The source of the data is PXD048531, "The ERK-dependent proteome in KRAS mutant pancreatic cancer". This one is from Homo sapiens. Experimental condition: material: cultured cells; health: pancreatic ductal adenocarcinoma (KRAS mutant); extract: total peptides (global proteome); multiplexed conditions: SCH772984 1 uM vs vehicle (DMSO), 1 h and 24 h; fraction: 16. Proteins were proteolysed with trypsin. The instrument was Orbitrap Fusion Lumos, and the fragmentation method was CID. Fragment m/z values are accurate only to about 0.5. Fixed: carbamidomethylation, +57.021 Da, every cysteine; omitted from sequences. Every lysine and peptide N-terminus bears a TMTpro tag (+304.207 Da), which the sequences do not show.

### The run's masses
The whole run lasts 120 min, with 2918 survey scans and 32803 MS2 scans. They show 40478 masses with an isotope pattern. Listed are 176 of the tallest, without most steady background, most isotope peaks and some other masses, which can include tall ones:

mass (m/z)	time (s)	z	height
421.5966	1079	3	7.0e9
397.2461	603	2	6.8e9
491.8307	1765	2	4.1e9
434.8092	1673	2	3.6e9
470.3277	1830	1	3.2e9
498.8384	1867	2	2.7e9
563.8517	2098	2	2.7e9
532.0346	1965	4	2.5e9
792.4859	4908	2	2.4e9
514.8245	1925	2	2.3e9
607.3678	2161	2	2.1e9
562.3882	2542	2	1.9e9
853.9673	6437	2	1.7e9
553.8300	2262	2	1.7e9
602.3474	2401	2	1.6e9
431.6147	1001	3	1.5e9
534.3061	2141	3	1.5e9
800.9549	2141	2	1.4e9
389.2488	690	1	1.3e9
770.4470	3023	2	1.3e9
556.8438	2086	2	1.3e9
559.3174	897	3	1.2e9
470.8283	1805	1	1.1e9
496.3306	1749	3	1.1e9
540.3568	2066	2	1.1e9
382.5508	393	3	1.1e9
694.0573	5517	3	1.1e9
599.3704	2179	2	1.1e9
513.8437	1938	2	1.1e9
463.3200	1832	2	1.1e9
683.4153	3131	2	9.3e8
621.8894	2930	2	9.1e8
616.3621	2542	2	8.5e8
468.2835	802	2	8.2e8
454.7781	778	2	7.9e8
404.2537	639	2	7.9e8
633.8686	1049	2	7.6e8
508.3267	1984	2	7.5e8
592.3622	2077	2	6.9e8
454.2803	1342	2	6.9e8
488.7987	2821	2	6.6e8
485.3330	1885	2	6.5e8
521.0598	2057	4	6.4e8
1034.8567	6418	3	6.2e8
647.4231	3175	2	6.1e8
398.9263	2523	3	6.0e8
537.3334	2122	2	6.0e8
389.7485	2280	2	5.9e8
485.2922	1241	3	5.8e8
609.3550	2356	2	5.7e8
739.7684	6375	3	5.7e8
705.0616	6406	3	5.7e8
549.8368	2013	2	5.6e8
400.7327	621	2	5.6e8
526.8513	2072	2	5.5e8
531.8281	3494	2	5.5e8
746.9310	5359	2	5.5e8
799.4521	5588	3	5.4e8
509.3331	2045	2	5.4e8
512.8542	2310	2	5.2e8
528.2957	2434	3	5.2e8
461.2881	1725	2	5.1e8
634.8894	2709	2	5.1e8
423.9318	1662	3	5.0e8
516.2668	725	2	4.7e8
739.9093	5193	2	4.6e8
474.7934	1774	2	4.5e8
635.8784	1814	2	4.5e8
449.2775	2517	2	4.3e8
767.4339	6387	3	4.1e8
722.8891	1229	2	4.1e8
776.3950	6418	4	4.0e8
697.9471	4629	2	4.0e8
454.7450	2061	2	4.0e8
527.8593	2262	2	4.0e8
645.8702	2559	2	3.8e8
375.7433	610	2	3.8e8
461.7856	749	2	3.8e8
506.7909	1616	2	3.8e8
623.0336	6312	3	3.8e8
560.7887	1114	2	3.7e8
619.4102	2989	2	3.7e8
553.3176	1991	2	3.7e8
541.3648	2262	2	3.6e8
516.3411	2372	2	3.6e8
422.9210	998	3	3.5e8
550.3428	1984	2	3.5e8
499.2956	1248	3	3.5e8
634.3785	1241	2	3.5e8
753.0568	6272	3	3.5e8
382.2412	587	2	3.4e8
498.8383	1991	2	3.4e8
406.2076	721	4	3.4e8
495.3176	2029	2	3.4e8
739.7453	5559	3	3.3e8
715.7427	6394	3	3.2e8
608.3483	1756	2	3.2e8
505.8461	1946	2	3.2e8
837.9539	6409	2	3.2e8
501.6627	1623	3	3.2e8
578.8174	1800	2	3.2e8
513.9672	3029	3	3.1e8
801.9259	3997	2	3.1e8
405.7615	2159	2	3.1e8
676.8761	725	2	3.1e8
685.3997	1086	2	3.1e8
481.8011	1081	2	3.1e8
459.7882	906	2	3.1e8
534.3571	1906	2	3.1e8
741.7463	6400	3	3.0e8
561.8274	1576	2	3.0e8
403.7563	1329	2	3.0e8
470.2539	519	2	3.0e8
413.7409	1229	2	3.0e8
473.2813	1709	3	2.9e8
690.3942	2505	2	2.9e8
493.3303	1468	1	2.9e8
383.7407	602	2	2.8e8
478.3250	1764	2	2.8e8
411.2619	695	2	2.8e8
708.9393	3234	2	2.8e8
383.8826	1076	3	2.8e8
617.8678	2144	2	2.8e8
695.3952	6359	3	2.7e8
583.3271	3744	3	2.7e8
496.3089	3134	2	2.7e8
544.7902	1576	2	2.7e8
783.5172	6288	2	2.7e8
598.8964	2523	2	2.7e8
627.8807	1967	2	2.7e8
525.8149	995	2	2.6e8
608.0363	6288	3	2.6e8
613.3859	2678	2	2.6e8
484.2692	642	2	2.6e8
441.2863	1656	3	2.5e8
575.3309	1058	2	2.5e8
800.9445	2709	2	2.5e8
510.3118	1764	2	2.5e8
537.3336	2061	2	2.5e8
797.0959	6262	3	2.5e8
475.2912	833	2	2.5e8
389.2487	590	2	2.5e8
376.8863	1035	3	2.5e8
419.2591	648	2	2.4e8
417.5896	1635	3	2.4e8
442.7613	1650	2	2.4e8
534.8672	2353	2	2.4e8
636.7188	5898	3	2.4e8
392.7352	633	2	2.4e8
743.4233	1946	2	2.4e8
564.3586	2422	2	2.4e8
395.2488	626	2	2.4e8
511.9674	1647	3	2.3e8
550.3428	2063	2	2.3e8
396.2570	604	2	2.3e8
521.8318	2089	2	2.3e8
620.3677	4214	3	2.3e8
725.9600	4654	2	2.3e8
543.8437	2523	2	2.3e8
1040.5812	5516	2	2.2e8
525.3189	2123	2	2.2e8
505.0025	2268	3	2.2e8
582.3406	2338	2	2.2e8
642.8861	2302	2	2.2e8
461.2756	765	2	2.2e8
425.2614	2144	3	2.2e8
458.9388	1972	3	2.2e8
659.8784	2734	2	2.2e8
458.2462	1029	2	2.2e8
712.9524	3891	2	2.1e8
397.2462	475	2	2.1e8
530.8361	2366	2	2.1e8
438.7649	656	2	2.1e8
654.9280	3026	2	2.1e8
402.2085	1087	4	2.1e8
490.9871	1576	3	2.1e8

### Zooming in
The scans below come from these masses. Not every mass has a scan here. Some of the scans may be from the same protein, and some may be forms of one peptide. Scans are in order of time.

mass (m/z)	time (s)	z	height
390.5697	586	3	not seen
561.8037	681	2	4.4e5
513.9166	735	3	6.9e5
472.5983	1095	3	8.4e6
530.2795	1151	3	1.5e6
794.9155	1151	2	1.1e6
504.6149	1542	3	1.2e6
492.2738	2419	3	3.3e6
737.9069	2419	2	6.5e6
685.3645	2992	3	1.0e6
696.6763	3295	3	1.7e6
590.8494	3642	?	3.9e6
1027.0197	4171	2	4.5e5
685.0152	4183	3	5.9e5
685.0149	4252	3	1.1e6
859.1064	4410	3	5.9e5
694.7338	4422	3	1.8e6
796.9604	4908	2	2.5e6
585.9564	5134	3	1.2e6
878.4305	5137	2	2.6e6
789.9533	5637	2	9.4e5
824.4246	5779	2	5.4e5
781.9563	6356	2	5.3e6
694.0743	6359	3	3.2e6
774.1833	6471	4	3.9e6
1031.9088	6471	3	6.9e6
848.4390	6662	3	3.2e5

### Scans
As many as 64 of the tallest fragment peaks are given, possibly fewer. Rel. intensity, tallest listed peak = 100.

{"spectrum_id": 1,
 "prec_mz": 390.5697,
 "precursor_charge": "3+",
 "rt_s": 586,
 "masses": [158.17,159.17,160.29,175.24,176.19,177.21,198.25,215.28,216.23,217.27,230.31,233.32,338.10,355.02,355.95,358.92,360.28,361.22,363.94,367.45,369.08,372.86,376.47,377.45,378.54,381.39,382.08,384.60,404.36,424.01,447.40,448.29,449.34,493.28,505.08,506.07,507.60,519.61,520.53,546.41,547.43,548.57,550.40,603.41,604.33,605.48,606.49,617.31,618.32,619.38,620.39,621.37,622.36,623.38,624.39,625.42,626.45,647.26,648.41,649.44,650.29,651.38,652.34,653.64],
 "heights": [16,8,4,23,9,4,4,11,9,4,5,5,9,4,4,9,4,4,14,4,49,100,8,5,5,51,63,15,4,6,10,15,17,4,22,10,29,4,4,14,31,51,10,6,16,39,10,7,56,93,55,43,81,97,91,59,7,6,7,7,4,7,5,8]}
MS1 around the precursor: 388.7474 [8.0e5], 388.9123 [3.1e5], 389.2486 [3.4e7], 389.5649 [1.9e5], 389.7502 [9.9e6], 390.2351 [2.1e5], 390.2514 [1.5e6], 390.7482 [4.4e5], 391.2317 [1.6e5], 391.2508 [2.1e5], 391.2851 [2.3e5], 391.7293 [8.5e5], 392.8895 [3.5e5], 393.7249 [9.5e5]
Annotation: nothing assigned
Best match: no reliable match

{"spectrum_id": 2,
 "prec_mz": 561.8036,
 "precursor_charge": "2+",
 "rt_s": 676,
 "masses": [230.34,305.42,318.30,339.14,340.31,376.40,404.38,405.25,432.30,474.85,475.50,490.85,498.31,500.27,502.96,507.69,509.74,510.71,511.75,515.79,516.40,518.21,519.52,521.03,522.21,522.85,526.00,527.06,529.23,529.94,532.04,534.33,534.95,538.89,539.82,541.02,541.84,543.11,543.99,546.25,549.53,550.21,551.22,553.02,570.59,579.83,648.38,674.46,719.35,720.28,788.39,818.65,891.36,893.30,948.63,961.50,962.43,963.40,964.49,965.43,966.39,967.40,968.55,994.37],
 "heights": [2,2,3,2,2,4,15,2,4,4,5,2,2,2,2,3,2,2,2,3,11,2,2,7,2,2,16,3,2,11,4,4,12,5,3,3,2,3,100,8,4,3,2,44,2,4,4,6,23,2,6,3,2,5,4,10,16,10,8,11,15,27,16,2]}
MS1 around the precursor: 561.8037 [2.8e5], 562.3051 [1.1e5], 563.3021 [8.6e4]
Annotation:
- y5, 648.38
- y6 +A, 719.35
- b1 +V, 404.38
- b2 +A, 475.50
- b3 +A, 546.25
- b4 +Q, 674.46
- b5 +N, 788.39
- b6 +C, 948.63
- a1, 376.40
- parent-H2O++, 553.02
- b1 iso1, 405.25
- y6 iso1, 720.28
Best match: VAAQNCR [high, 98%]
Source protein: Transcription factor NF-E2 45 kDa subunit (NFE2, Q16621) (or a close relative)

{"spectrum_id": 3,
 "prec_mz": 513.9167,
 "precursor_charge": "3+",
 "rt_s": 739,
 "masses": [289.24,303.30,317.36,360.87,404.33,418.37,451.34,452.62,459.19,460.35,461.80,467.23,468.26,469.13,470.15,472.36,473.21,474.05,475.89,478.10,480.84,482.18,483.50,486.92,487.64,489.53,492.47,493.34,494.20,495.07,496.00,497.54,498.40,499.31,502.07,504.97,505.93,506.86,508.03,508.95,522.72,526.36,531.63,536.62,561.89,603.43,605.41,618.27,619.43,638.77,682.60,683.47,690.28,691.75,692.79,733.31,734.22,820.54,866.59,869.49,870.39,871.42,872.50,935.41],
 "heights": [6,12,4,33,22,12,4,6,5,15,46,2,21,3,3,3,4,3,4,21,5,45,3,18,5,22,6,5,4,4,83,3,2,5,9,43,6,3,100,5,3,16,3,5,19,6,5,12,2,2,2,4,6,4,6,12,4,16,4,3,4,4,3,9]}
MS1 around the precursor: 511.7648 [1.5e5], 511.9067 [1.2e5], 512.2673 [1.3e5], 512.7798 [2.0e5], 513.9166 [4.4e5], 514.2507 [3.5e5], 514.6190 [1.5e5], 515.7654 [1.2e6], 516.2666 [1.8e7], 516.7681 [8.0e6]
Annotation:
- y4, 418.37
- y5 +A, 489.53
- y6 +E, 618.27
- y7 +D, 733.31
- y8 +S, 820.54
- y9 +D, 935.41
- b2 +YH, 605.41
- b2++, 303.30
- b3++ +D, 360.87
- b4++ +S, 404.33
- b5++ +D, 461.80
- b6++ +E, 526.36
- b7++ +A, 561.89
- b1 or y9++, 468.26
- parent-H2O+++, 508.03
- y6 iso1, 619.43
- y7 iso1, 734.22
Best match: YHDSDEATAAR [high, 99%]
Source protein: Deoxycytidylate deaminase (DCTD, P32321)

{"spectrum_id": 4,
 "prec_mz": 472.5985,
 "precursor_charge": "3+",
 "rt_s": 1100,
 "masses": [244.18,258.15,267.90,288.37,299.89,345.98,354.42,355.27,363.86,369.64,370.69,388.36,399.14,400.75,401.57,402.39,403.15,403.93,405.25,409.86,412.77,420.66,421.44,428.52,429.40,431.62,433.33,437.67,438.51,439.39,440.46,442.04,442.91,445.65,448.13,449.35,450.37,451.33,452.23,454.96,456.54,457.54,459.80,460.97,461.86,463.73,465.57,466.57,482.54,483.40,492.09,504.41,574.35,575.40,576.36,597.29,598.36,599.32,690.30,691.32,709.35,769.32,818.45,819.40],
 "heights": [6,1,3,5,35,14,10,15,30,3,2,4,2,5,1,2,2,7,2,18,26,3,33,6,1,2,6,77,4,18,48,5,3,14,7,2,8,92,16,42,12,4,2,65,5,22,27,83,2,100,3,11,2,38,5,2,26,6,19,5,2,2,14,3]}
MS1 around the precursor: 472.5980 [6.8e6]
Annotation:
- y1 +K, 451.33
- y2 +M(ox), 598.36
- y2++, 299.89
- y3++ +Q, 363.86
- y4++ +D, 421.44
- b2 +QA, 504.41
- b3 +A, 575.40
- b4 +D, 690.30
- b4++, 345.98
- b5 +Q, 818.45
- b5++, 409.86
- b6++ +M(ox), 483.40
- b5-H2O++, 400.75
- parent-H2O+++, 466.57
- y1 iso1, 452.23
- b3 iso1, 576.36
- y2 iso1, 599.32
- b4 iso1, 691.32
- b5 iso1, 819.40
Best match: QAADQM(ox)K [high, 99%]
Source protein: Radixin (RDX, P35241)

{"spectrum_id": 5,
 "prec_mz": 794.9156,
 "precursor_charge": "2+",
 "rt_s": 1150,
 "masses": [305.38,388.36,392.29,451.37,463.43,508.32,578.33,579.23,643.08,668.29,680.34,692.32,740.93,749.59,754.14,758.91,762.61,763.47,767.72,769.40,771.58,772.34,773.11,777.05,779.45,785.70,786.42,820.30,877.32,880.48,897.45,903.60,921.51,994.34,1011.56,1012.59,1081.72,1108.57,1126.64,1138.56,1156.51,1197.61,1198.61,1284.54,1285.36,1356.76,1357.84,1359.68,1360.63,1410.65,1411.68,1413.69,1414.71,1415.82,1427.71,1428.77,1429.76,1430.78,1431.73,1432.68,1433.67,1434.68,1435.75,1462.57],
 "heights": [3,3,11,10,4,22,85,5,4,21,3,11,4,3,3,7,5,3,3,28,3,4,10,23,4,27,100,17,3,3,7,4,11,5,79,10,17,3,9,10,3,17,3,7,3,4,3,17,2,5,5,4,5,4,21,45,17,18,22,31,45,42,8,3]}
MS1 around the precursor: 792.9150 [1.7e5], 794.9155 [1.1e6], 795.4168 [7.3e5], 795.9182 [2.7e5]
Annotation:
- y1 +K, 451.37
- y2 +G, 508.32
- y3 +C, 668.29
- y4 +T, 769.40
- y5 +Q, 897.45
- y6 +N, 1011.56
- y7 +D, 1126.64
- y8 +A, 1197.61
- b1 +S, 392.29
- b2 +A, 463.43
- b3 +D, 578.33
- b4 +N, 692.32
- b5 +Q, 820.30
- b6 +T, 921.51
- b8 +CG, 1138.56
- y5-NH3, 880.48
- y7-H2O, 1108.57
- b6-H2O, 903.60
- parent-H2O++, 785.70
- b3 iso1, 579.23
- y6 iso1, 1012.59
- y8 iso1, 1198.61
Best match: SADNQTCGK [high, 99%]
Source protein: YLP motif-containing protein 1 (YLPM1, P49750)

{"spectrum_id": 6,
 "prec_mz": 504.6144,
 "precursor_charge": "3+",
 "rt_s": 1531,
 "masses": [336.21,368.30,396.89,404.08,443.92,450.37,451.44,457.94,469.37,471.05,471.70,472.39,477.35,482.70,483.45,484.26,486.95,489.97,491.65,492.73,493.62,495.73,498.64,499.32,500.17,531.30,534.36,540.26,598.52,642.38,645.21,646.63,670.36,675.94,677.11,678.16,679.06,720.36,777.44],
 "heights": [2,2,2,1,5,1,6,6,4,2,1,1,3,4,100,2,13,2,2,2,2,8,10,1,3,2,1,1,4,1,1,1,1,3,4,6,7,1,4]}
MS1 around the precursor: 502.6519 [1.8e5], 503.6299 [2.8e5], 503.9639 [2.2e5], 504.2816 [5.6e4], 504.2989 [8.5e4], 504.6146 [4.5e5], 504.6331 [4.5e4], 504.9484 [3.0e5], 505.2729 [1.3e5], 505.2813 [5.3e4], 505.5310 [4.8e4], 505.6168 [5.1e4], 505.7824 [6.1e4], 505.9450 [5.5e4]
Annotation:
- y1 +K, 451.44
- y2 +M(ox), 598.52
- y4++ +GH, 396.89
- b4, 777.44
- b5++ +H, 457.94
- b6++ +M(ox), 531.30
- parent-H2O+++, 498.64
Best match: TWQGHM(ox)K [fairly high, 90%]
Source protein: YLP motif-containing protein 1 (YLPM1, P49750)

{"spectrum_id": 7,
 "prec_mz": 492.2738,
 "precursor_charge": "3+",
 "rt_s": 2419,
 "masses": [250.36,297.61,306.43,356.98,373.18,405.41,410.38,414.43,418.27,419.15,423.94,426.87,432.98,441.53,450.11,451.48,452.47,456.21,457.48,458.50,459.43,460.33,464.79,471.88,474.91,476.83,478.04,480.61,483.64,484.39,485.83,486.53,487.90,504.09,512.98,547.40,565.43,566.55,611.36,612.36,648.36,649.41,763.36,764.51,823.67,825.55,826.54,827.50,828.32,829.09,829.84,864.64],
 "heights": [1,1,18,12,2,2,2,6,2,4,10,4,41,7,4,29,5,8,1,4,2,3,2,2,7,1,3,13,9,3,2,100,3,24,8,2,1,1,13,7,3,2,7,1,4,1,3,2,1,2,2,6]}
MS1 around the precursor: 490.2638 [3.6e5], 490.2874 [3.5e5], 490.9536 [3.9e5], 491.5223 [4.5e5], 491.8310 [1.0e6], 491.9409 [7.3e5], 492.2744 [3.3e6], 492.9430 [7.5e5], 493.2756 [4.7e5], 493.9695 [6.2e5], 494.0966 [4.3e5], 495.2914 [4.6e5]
Annotation:
- y1 +K, 451.48
- y2 +C, 611.36
- y2++, 306.43
- y3++ +T, 356.98
- y4++ +D, 414.43
- b2 +EL, 547.40
- b3 +T, 648.36
- b4 +D, 763.36
- b5 +T, 864.64
- b5++, 432.98
- b5-H2O++, 423.94
- b6-H2O++, 504.09
- parent-H2O+++, 486.53
- y1 iso1, 452.47
- b3 iso1, 649.41
- b4 iso1, 764.51
Best match: ELTDTCK [fairly high, 95%]
Source protein: SWI/SNF complex subunit SMARCC1 (SMARCC1, Q92922)

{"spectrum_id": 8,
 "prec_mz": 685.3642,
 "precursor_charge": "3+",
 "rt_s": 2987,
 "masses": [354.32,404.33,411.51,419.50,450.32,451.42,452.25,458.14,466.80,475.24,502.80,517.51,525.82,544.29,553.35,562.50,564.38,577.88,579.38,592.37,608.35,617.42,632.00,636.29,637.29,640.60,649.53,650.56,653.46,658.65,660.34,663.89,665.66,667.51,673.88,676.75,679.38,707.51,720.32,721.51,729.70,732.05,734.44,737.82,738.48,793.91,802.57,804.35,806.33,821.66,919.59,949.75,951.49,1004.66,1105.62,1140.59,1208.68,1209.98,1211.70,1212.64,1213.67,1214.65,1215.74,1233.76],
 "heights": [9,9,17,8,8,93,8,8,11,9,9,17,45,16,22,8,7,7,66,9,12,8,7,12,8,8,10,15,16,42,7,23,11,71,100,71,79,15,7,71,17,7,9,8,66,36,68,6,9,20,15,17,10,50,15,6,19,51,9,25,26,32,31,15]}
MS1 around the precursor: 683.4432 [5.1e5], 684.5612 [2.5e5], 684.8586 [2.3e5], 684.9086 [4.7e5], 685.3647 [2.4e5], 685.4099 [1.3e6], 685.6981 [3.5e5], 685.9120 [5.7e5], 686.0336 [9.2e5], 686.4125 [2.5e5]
Annotation:
- y1 +K, 451.42
- y2 +Q, 579.38
- y3 +Q, 707.51
- y3++, 354.32
- y4 +N, 821.66
- y4++, 411.51
- y5 +Q, 949.75
- y6++ +T, 525.82
- y8++ +PW, 667.51
- y9++ +E, 732.05
- b3 +SAE, 592.37
- b4 +E, 721.51
- b6 +PW, 1004.66
- b6++, 502.80
- b7 +T, 1105.62
- b7++, 553.35
- b8 +Q, 1233.76
- b8++, 617.42
- b10++ +NQ, 738.48
- b11++ +Q, 802.57
- y2-NH3, 562.50
- b9-H2O++, 665.66
- b10-H2O++, 729.70
- a3, 564.38
- y1 iso1, 452.25
Best match: SAEEPWTQNQQK [high, 99%]
Source protein: DnaJ homolog subfamily C member 1 (DNAJC1, Q96KC8)

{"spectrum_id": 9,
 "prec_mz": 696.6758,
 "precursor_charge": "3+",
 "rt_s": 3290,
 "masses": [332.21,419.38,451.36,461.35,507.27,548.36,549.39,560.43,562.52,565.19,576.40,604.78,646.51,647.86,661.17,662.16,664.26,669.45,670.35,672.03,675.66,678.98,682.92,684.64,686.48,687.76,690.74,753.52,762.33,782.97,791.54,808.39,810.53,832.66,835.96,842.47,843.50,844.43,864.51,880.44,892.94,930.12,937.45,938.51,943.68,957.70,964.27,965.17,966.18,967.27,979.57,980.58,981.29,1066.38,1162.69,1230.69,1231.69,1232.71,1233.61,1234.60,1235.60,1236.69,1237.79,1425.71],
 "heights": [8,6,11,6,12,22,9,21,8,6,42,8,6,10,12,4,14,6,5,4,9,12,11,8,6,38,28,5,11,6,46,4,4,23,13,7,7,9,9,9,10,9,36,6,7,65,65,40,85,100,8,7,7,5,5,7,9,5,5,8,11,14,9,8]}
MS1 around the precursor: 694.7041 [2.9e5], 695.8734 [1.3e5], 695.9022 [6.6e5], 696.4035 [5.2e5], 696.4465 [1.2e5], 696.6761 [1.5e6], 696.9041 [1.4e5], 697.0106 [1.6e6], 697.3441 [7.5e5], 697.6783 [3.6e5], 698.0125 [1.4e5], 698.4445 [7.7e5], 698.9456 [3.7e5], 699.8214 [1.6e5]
Annotation:
- y5, 565.19
- y8 +PSM, 880.44
- y9 +G, 937.45
- y10 +E, 1066.38
- y13 +PVY, 1425.71
- y14++ +R, 791.54
- b2 +SD, 507.27
- b3++ +R, 332.21
- b7++, 576.40
- b8++ +G, 604.78
- b11++ +PSM, 762.33
- b12++ +F, 835.96
- b13++ +G, 864.51
- b14++ +G, 892.94
- b15++ +E, 957.70
- y5-NH3, 548.36
- b5-NH3, 842.47
- b10-H2O++, 687.76
- b11-H2O++, 753.52
- parent-H2O+++, 690.74
- y5-NH3 iso1, 549.39
- y9 iso1, 938.51
Best match: SDRPVYEGPSMFGGER [high, 99%]
Source protein: YLP motif-containing protein 1 (YLPM1, P49750)

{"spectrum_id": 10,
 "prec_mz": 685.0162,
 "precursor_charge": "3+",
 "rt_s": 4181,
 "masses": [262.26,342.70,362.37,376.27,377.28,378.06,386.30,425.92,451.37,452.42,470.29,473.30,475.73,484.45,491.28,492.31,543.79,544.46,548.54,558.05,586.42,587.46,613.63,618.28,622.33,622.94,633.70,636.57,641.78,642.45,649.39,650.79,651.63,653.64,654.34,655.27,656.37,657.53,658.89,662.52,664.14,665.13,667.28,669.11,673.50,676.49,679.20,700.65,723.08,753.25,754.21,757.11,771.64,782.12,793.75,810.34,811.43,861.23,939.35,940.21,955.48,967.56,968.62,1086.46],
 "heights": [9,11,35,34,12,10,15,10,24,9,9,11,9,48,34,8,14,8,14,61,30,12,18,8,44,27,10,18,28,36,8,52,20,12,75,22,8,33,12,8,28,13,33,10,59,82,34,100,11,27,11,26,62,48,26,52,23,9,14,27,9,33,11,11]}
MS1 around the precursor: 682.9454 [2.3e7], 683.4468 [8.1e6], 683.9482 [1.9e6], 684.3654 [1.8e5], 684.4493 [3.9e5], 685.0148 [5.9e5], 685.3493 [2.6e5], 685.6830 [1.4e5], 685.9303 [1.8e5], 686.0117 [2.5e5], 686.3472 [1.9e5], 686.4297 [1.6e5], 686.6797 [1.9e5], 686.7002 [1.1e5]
Annotation:
- y2 +SR, 262.26
- y3 +N, 376.27
- y4 +N(deam), 491.28
- y5 +Y, 654.34
- y6 +V, 753.25
- y7 +G, 810.34
- y8 +E, 939.35
- y8++, 470.29
- y9 +F, 1086.46
- y9++, 543.79
- b1 +G, 362.37
- b5, 771.64
- b7 +PV, 967.56
- b8++ +F, 558.05
- b9++ +E, 622.33
- b10++ +G, 650.79
- b11++ +V, 700.65
- b12++ +Y, 782.12
- b15++ +N(deam)NS, 940.21
- y4-H2O, 473.30
- b9-H2O++, 613.63
- y11++ or b10-H2O++, 641.78
- parent-H2O+++, 679.20
- y3 iso1, 377.28
- y4 iso1, 492.31
- y5 iso1, 655.27
- y6 iso1, 754.21
- y7 iso1, 811.43
- b7 iso1, 968.62
Best match: GPPQSPVFEGVYN(deam)NSR [fairly high, 90%]; GPPQSPVFEGVYNN(deam)SR [very low, 10%]
Same sequence; the site is what is uncertain.
Source protein: Ataxin-2-like protein (ATXN2L, Q8WWM7)

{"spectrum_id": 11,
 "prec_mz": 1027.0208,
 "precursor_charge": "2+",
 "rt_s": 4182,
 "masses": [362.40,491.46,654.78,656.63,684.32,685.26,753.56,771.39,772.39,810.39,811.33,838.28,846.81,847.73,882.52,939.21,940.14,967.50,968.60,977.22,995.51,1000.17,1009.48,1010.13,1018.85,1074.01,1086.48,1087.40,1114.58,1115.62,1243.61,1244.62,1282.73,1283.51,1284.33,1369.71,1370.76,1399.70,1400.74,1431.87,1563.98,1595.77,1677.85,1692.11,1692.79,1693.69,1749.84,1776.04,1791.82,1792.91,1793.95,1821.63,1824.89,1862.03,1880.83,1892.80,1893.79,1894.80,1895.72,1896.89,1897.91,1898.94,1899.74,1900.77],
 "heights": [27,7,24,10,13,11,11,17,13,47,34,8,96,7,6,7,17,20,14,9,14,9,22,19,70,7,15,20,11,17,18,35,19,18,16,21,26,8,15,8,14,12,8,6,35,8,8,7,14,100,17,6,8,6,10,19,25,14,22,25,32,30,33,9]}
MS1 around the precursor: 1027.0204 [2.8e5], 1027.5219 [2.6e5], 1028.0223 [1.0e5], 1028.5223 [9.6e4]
Same neutral mass as scan 10, at another charge and at about the same time. The peaks in common include that scan's b1, b5, b7, y4, y7 and y9.
Annotation:
- y4, 491.46
- y7 +GVY, 810.39
- y9 +FE, 1086.48
- y12 +SPV, 1369.71
- y15 +PPQ, 1692.11
- y15++, 846.81
- b1 +G, 362.40
- b4 +PPQ, 684.32
- b5 +S, 771.39
- b7 +PV, 967.50
- b8 +F, 1114.58
- b9 +E, 1243.61
- b11 +GV, 1399.70
- b13 +YN(deam), 1677.85
- b14 +N, 1791.82
- b15-NH3, 1862.03
- a4, 656.63
- y6 or b5-H2O, 753.56
- y11 or b10-H2O, 1282.73
- b7 iso1, 968.60
Best match: GPPQSPVFEGVYN(deam)NSR [fairly high, 85%]; GPPQSPVFEGVYNN(deam)SR [very low, 5%]
Same sequence; the site is what is uncertain.
Source protein: Ataxin-2-like protein (ATXN2L, Q8WWM7)

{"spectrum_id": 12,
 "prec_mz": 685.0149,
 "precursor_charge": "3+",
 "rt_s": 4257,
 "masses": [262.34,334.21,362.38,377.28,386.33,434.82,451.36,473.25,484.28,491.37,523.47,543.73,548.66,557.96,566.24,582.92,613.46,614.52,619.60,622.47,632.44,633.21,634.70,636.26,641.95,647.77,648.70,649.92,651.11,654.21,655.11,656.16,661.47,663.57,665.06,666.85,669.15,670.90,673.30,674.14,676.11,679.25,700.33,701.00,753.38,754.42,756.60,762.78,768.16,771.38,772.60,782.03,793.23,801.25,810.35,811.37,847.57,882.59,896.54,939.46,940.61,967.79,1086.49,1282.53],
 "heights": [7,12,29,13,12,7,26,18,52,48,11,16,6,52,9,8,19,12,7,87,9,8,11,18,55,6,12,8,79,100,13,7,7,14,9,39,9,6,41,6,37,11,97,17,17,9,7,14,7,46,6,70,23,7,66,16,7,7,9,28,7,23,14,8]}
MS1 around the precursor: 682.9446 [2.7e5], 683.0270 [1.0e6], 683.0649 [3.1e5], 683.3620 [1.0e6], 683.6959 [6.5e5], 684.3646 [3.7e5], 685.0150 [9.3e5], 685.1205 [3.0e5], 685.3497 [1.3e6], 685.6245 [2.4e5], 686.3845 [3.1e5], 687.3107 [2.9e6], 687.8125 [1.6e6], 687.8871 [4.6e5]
The same precursor as scan 10. A modification may sit on another residue here, which would move the fragments between the two sites. The peaks in common include that scan's y2, y4, y5, y6, y7, y8, y9 and y9++.
Annotation:
- y2 +SR, 262.34
- y3 +N(deam), 377.28
- y4 +N, 491.37
- y5 +Y, 654.21
- y6 +V, 753.38
- y7 +G, 810.35
- y8 +E, 939.46
- y9 +F, 1086.49
- y9++, 543.73
- y11 +PV, 1282.53
- y11++, 641.95
- b1 +G, 362.38
- b5, 771.38
- b5++, 386.33
- b6++ +P, 434.82
- b7 +V, 967.79
- b8++ +F, 557.96
- b9++ +E, 622.47
- b10++ +G, 651.11
- b11++ +V, 700.33
- b12++ +Y, 782.03
- b14++ +NN(deam), 896.54
- y4-H2O, 473.25
- y5-H2O, 636.26
- b9-H2O++, 613.46
- a1, 334.21
- parent-H2O+++, 679.25
- y5 iso1, 655.11
- y6 iso1, 754.42
- y7 iso1, 811.37
- y8 iso1, 940.61
Best match: GPPQSPVFEGVYNN(deam)SR [low, 60%]; GPPQSPVFEGVYN(deam)NSR [low, 40%]
Same sequence; the site is what is uncertain.
Source protein: Ataxin-2-like protein (ATXN2L, Q8WWM7)

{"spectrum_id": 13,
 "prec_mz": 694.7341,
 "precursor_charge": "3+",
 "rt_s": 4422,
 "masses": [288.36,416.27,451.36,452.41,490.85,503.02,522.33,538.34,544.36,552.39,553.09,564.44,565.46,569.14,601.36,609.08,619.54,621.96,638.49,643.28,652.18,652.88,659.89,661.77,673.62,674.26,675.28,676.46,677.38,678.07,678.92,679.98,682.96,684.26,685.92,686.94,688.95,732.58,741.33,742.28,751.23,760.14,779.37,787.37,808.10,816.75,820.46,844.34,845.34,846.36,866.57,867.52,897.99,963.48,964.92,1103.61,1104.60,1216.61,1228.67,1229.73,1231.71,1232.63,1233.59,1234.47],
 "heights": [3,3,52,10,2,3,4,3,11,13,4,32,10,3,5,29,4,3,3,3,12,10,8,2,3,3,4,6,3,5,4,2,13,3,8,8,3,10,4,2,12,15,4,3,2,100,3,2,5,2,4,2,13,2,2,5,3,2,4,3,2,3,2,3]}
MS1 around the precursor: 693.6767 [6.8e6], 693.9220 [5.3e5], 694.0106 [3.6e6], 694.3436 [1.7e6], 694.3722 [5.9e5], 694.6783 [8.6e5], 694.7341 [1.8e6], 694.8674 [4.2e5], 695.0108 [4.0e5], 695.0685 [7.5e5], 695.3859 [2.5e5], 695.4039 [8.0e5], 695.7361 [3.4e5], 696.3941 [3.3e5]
Annotation:
- y1 +K, 451.36
- y2 +I, 564.44
- y5 +SSQ, 866.57
- y12++, 732.58
- b2 +GC, 522.33
- b9, 1103.61
- b9++, 552.39
- b10 +L, 1216.61
- b10++, 609.08
- b11++ +S, 652.18
- b13++ +SQ, 760.14
- b14++ +I, 816.75
- b3-H2O, 601.36
- y1 iso1, 452.41
- y2 iso1, 565.46
- y5 iso1, 867.52
- b9 iso1, 1104.60
Best match: GCPIGTGGVLSSQIK [high, 99%]
Source protein: Intraflagellar transport protein 74 homolog (IFT74, Q96LB3)

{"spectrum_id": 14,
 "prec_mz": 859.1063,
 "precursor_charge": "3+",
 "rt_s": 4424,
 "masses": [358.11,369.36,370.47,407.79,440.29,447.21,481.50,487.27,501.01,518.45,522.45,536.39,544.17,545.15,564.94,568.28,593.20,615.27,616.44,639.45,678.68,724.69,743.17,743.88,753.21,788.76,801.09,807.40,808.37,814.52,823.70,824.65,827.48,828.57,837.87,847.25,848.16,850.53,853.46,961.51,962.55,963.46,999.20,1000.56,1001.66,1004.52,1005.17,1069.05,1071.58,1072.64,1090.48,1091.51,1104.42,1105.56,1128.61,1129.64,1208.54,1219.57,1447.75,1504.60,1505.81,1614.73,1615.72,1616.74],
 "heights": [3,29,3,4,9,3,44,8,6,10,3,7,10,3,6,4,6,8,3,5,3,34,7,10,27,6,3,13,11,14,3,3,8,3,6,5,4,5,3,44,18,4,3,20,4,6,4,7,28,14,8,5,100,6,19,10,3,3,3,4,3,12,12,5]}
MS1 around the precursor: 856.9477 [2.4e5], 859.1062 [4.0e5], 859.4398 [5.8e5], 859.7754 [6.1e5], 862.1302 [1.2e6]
Annotation:
- y3 +PPR, 369.36
- y4 +A, 440.29
- y5 +Q, 568.28
- y6 +A, 639.45
- y9 +PPQ, 961.51
- y9++, 481.50
- y10 +E, 1090.48
- y11 +E, 1219.57
- y13 +PM, 1447.75
- y13++, 724.69
- y14 +G, 1504.60
- y14++, 753.21
- b2 +AA, 447.21
- b3 +A, 518.45
- b4 +P, 615.27
- b6 +QA, 814.52
- b7 +W, 1000.56
- b8 +A, 1071.58
- b9 +G, 1128.61
- b13, 1614.73
- b17++, 1004.52
- b19++ +QA, 1104.42
- b10-NH3, 1208.54
- y3 iso1, 370.47
- b4 iso1, 616.44
- y9 iso1, 962.55
- b7 iso1, 1001.66
- b8 iso1, 1072.64
- y10 iso1, 1091.51
- b9 iso1, 1129.64
- b13 iso1, 1615.72
Best match: AAAPQAWAGPMEEPPQAQAPPR [high, 99%]
Source protein: Drebrin (DBN1, Q16643)

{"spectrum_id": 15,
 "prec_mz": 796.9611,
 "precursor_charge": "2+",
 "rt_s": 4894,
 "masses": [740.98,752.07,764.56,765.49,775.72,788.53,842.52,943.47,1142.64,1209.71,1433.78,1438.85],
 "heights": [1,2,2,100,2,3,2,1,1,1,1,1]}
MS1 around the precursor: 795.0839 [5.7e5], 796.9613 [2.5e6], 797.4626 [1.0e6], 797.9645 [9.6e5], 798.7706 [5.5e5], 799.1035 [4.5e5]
Annotation: nothing assigned
Best match: M(ox)AGATPVFIPLR [low, 60%]
Source protein: Kynurenine--oxoglutarate transaminase 3 (KYAT3, Q6YP21), if the peptide is right

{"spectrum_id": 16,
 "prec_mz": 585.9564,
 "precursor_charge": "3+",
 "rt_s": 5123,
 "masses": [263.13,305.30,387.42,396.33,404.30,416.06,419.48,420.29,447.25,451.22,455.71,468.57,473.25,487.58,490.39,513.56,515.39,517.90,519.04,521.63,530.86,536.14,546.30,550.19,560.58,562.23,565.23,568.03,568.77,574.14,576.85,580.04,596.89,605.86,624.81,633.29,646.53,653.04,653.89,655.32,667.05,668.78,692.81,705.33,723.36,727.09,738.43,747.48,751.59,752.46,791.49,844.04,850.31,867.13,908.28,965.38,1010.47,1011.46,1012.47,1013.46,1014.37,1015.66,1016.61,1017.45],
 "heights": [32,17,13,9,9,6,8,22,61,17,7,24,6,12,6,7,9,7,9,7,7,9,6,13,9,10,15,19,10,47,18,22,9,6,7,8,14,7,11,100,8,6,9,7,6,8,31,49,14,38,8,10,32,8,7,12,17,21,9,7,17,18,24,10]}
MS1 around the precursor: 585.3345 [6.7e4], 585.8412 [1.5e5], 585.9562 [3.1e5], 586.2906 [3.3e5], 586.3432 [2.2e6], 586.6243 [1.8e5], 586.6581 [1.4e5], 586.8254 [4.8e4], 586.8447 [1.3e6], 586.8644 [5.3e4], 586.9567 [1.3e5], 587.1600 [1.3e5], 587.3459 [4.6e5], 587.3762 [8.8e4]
Annotation:
- y2 +PF, 263.13
- y4 +PS, 447.25
- y5 +V, 546.30
- y8 +SCD, 908.28
- y9 +G, 965.38
- b1 +V, 404.30
- b3 +AS, 562.23
- b4 +A, 633.29
- b6 +SA, 791.49
- b8++ +GS, 468.57
- b10++ +CD, 605.86
- b11++ +V, 655.32
- b13++ +PS, 747.48
- b10-H2O++, 596.89
- b11-H2O++, 646.53
- b13-H2O++, 738.43
- parent-H2O+++, 580.04
Best match: VASASAGSCDVPSPF [fairly high, 90%]
Source protein: Drebrin (DBN1, Q16643)

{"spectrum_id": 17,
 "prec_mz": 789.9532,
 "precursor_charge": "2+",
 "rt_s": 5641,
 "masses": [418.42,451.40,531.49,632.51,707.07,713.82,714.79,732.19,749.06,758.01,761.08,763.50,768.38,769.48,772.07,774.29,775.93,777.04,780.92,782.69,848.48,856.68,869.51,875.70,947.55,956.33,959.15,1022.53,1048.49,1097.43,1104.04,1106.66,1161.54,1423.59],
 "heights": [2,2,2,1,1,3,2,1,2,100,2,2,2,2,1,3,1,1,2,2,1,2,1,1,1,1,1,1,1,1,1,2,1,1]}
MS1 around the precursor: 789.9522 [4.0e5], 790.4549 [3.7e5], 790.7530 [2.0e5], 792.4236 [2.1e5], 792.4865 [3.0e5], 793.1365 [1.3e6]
Annotation:
- b1 +L, 418.42
- parent-H2O++, 780.92
Best match: LLTGWM(ox)PTAIR [fairly high, 90%]
Source protein: Nuclear pore complex protein Nup160 (NUP160, Q12769)

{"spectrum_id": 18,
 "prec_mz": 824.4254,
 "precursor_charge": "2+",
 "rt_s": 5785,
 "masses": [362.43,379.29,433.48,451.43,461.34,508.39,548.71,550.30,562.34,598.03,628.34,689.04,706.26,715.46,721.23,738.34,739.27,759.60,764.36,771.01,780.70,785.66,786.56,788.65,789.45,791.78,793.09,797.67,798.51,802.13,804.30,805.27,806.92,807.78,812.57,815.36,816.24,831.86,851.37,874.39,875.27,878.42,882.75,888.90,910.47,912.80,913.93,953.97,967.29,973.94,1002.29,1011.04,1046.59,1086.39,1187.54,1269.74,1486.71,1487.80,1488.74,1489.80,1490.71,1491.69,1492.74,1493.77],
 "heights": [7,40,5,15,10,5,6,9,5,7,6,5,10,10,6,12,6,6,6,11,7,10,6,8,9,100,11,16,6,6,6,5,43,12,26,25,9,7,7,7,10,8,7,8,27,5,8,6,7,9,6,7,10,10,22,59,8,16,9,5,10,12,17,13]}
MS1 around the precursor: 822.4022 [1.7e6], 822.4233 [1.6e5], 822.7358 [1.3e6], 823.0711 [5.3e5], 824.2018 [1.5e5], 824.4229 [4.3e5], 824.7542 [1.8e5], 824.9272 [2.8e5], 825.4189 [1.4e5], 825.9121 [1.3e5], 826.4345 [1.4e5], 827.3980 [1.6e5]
Annotation:
- y3 +FGR, 379.29
- y6 +PFD, 738.34
- y10, 1086.39
- y11 +T, 1187.54
- b2 +GV, 461.34
- b3 +T, 562.34
- b5 +GS, 706.26
- b7 +GF, 910.47
- b10 +PFD, 1269.74
- y6-NH3, 721.23
- a2, 433.48
- parent-H2O++, 815.36
- y6 iso1, 739.27
Best match: GVTGSGFPFDFGR [high, 99%]
Source protein: TBC1 domain family member 2B (TBC1D2B, Q9UPU7)

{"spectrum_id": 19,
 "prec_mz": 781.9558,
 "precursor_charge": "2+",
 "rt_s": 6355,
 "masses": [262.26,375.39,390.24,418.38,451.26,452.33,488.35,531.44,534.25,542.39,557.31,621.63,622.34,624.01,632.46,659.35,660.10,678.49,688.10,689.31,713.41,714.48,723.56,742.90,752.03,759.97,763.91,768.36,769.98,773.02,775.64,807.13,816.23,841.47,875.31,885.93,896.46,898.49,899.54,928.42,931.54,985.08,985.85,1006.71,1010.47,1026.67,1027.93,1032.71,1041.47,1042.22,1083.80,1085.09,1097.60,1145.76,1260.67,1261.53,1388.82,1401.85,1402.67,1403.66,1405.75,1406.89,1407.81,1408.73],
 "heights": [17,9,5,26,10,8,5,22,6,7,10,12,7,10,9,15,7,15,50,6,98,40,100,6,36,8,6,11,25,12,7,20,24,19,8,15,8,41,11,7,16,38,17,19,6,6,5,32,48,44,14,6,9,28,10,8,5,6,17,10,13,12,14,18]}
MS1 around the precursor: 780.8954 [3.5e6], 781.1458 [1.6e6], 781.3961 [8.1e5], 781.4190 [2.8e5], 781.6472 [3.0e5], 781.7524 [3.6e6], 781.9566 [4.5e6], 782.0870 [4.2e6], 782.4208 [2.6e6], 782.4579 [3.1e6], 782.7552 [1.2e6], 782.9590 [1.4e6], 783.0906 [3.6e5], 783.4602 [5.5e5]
Annotation:
- y5, 557.31
- y6 +M, 688.10
- y8 +GW, 931.54
- y9 +T, 1032.71
- y10 +L, 1145.76
- b1 +L, 418.38
- b2 +L, 531.44
- b3 +T, 632.46
- b6 +GWM, 1006.71
- b10, 1388.82
- a1, 390.24
- parent-H2O++, 773.02
Best match: LLTGWMPTAIR [high, 99%]
Source protein: Nuclear pore complex protein Nup160 (NUP160, Q12769)

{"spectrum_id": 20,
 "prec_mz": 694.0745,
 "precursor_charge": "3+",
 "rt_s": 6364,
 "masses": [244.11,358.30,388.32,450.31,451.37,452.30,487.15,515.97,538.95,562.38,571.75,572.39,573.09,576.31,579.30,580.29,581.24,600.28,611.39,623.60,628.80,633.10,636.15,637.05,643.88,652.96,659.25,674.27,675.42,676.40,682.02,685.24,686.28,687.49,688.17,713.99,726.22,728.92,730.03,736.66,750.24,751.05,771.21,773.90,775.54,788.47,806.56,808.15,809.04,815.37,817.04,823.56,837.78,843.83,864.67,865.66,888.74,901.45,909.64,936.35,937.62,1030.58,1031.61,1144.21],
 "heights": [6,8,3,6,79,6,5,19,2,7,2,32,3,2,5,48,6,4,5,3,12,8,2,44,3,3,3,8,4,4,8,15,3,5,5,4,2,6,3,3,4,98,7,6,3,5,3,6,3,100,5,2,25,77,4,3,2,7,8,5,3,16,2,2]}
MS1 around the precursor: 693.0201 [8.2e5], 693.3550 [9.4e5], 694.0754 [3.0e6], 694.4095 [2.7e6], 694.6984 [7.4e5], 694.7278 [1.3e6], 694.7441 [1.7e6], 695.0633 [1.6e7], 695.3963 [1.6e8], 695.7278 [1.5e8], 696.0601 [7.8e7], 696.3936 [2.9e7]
Annotation:
- y1 +K, 451.37
- y2 +E, 580.29
- y5 +EDL, 937.62
- b4, 788.47
- b5 +L, 901.45
- b6 +E, 1030.58
- b6++, 515.97
- b7++ +L, 572.39
- b8++ +E, 637.05
- b10++ +DL, 751.05
- b11++ +E, 815.37
- y2-H2O, 562.38
- b9-H2O++, 685.24
- y1 iso1, 452.30
- y2 iso1, 581.24
- b6 iso1, 1031.61
Best match: QIEILELEDLEK [fairly high, 95%]
Source protein: Nuclear pore complex protein Nup160 (NUP160, Q12769)

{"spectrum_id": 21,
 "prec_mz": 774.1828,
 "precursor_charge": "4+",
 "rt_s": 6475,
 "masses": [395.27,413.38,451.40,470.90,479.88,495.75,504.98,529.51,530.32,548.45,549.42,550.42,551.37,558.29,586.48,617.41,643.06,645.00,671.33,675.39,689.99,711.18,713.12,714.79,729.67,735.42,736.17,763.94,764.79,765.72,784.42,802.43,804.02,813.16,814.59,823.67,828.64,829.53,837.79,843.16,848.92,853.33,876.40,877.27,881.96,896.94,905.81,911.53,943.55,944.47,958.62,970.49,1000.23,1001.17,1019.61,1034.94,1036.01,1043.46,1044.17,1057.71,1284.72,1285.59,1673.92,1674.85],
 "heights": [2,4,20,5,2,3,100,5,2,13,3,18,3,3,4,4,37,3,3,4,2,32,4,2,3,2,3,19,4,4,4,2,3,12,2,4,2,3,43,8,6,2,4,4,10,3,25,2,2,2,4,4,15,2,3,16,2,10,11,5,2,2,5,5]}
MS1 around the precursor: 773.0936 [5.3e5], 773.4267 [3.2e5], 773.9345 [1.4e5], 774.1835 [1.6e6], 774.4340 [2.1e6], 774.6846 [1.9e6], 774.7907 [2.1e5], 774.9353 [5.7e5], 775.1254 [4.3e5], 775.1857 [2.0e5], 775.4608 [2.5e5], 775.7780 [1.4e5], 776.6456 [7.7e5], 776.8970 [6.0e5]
Annotation:
- y1 +K, 451.40
- y2 +V, 550.42
- y4 +TY, 814.59
- y5 +P, 911.53
- y6++ +P, 504.98
- y7++ +S, 548.45
- y10++ +PDI, 711.18
- y12++ +GF, 813.16
- y14++ +GQ, 905.81
- b4, 675.39
- b7 +PSV, 958.62
- b8 +V, 1057.71
- b10 +NL, 1284.72
- b10++, 643.06
- b12++ +GQ, 735.42
- b13++ +G, 763.94
- b14 +F, 1673.92
- b14++, 837.79
- b16++ +PD, 943.55
- b17++ +I, 1000.23
- b18++ +S, 1043.46
- y12-H2O++, 804.02
- b14-H2O++, 828.64
- b18-H2O++, 1034.94
- y2 iso1, 551.37
- b14 iso1, 1674.85
Best match: LAADPSVVNLGQGFPDISPPTYVK [high, 99%]
Source protein: Kynurenine--oxoglutarate transaminase 3 (KYAT3, Q6YP21)

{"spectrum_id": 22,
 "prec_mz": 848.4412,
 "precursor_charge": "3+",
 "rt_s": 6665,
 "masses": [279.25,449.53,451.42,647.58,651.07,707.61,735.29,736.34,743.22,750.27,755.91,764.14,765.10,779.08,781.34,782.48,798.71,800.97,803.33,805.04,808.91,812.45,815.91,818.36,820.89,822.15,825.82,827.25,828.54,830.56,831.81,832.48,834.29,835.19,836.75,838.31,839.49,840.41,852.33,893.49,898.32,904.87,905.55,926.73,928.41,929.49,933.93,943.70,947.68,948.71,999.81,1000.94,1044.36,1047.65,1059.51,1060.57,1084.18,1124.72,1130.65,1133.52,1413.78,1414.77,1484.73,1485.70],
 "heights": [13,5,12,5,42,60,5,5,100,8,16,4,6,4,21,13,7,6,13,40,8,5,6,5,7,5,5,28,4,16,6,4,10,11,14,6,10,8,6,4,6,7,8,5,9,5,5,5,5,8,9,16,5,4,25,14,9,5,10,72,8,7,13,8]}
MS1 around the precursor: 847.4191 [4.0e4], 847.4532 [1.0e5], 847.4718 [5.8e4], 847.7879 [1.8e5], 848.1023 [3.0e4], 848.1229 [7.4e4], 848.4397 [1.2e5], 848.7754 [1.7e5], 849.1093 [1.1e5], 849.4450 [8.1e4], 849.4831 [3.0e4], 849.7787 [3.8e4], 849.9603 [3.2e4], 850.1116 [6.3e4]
Annotation:
- y2 +FL, 279.25
- y7, 735.29
- y8 +V, 834.29
- y10 +PQ, 1059.51
- y11 +A, 1130.65
- b4, 803.33
- b9++, 651.07
- b10 +I, 1413.78
- b10++, 707.61
- b11 +A, 1484.73
- b11++, 743.22
- b14++ +PQV, 904.87
- b19++, 1133.52
- y10 iso1, 1060.57
- b10 iso1, 1414.77
- b11 iso1, 1485.70
Best match: NTPWPEAEAIAPQVGNDAVFL [fairly high, 90%]
Source protein: Eukaryotic translation initiation factor 3 subunit L (EIF3L, Q9Y262)

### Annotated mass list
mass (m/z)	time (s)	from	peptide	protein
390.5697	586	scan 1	unassigned	-
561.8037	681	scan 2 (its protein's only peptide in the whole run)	VAAQNCR	NFE2 (or a close relative) (rests on one peptide)
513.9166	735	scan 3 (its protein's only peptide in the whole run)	YHDSDEATAAR	DCTD (rests on one peptide)
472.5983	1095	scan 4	QAADQM(ox)K	RDX
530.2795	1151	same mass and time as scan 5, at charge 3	SADNQTCGK	YLPM1
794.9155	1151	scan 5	SADNQTCGK	YLPM1
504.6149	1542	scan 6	TWQGHM(ox)K	YLPM1
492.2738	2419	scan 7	ELTDTCK	SMARCC1
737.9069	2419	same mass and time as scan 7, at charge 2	ELTDTCK	SMARCC1
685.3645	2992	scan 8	SAEEPWTQNQQK	DNAJC1
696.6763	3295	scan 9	SDRPVYEGPSMFGGER	YLPM1
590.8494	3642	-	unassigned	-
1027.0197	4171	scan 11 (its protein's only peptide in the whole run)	GPPQSPVFEGVYN(deam)NSR (site uncertain)	ATXN2L (rests on one peptide)
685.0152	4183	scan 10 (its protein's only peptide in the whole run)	GPPQSPVFEGVYN(deam)NSR (site uncertain)	ATXN2L (rests on one peptide)
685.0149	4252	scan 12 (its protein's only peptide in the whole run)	GPPQSPVFEGVYNN(deam)SR (site uncertain)	ATXN2L (rests on one peptide)
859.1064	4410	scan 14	AAAPQAWAGPMEEPPQAQAPPR	DBN1
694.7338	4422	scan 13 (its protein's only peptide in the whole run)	GCPIGTGGVLSSQIK	IFT74 (rests on one peptide)
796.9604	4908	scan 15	M(ox)AGATPVFIPLR (uncertain)	KYAT3, if the peptide is right
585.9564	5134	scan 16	VASASAGSCDVPSPF	DBN1
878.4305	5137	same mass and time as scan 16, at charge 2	VASASAGSCDVPSPF	DBN1
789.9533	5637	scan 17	LLTGWM(ox)PTAIR	NUP160
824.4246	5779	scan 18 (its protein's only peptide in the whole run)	GVTGSGFPFDFGR	TBC1D2B (rests on one peptide)
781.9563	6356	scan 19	LLTGWMPTAIR	NUP160
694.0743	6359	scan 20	QIEILELEDLEK	NUP160
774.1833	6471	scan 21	LAADPSVVNLGQGFPDISPPTYVK	KYAT3
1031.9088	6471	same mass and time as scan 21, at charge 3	LAADPSVVNLGQGFPDISPPTYVK	KYAT3
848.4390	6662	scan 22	NTPWPEAEAIAPQVGNDAVFL	EIF3L

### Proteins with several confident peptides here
- Scans 5, 6 and 9: 3 peptides of YLP motif-containing protein 1 (YLPM1, P49750). These scans cover residues 484-490, 1770-1785 and 1961-1969 of its 2146 residues.
- Scans 14 and 16: 2 peptides of Drebrin (DBN1, Q16643). These scans cover residues 300-314 and 391-412 of its 649 residues.
- Scans 17, 19 and 20: 2 peptides of Nuclear pore complex protein Nup160 (NUP160, Q12769). These scans cover residues 266-276 and 1174-1185 of its 1436 residues.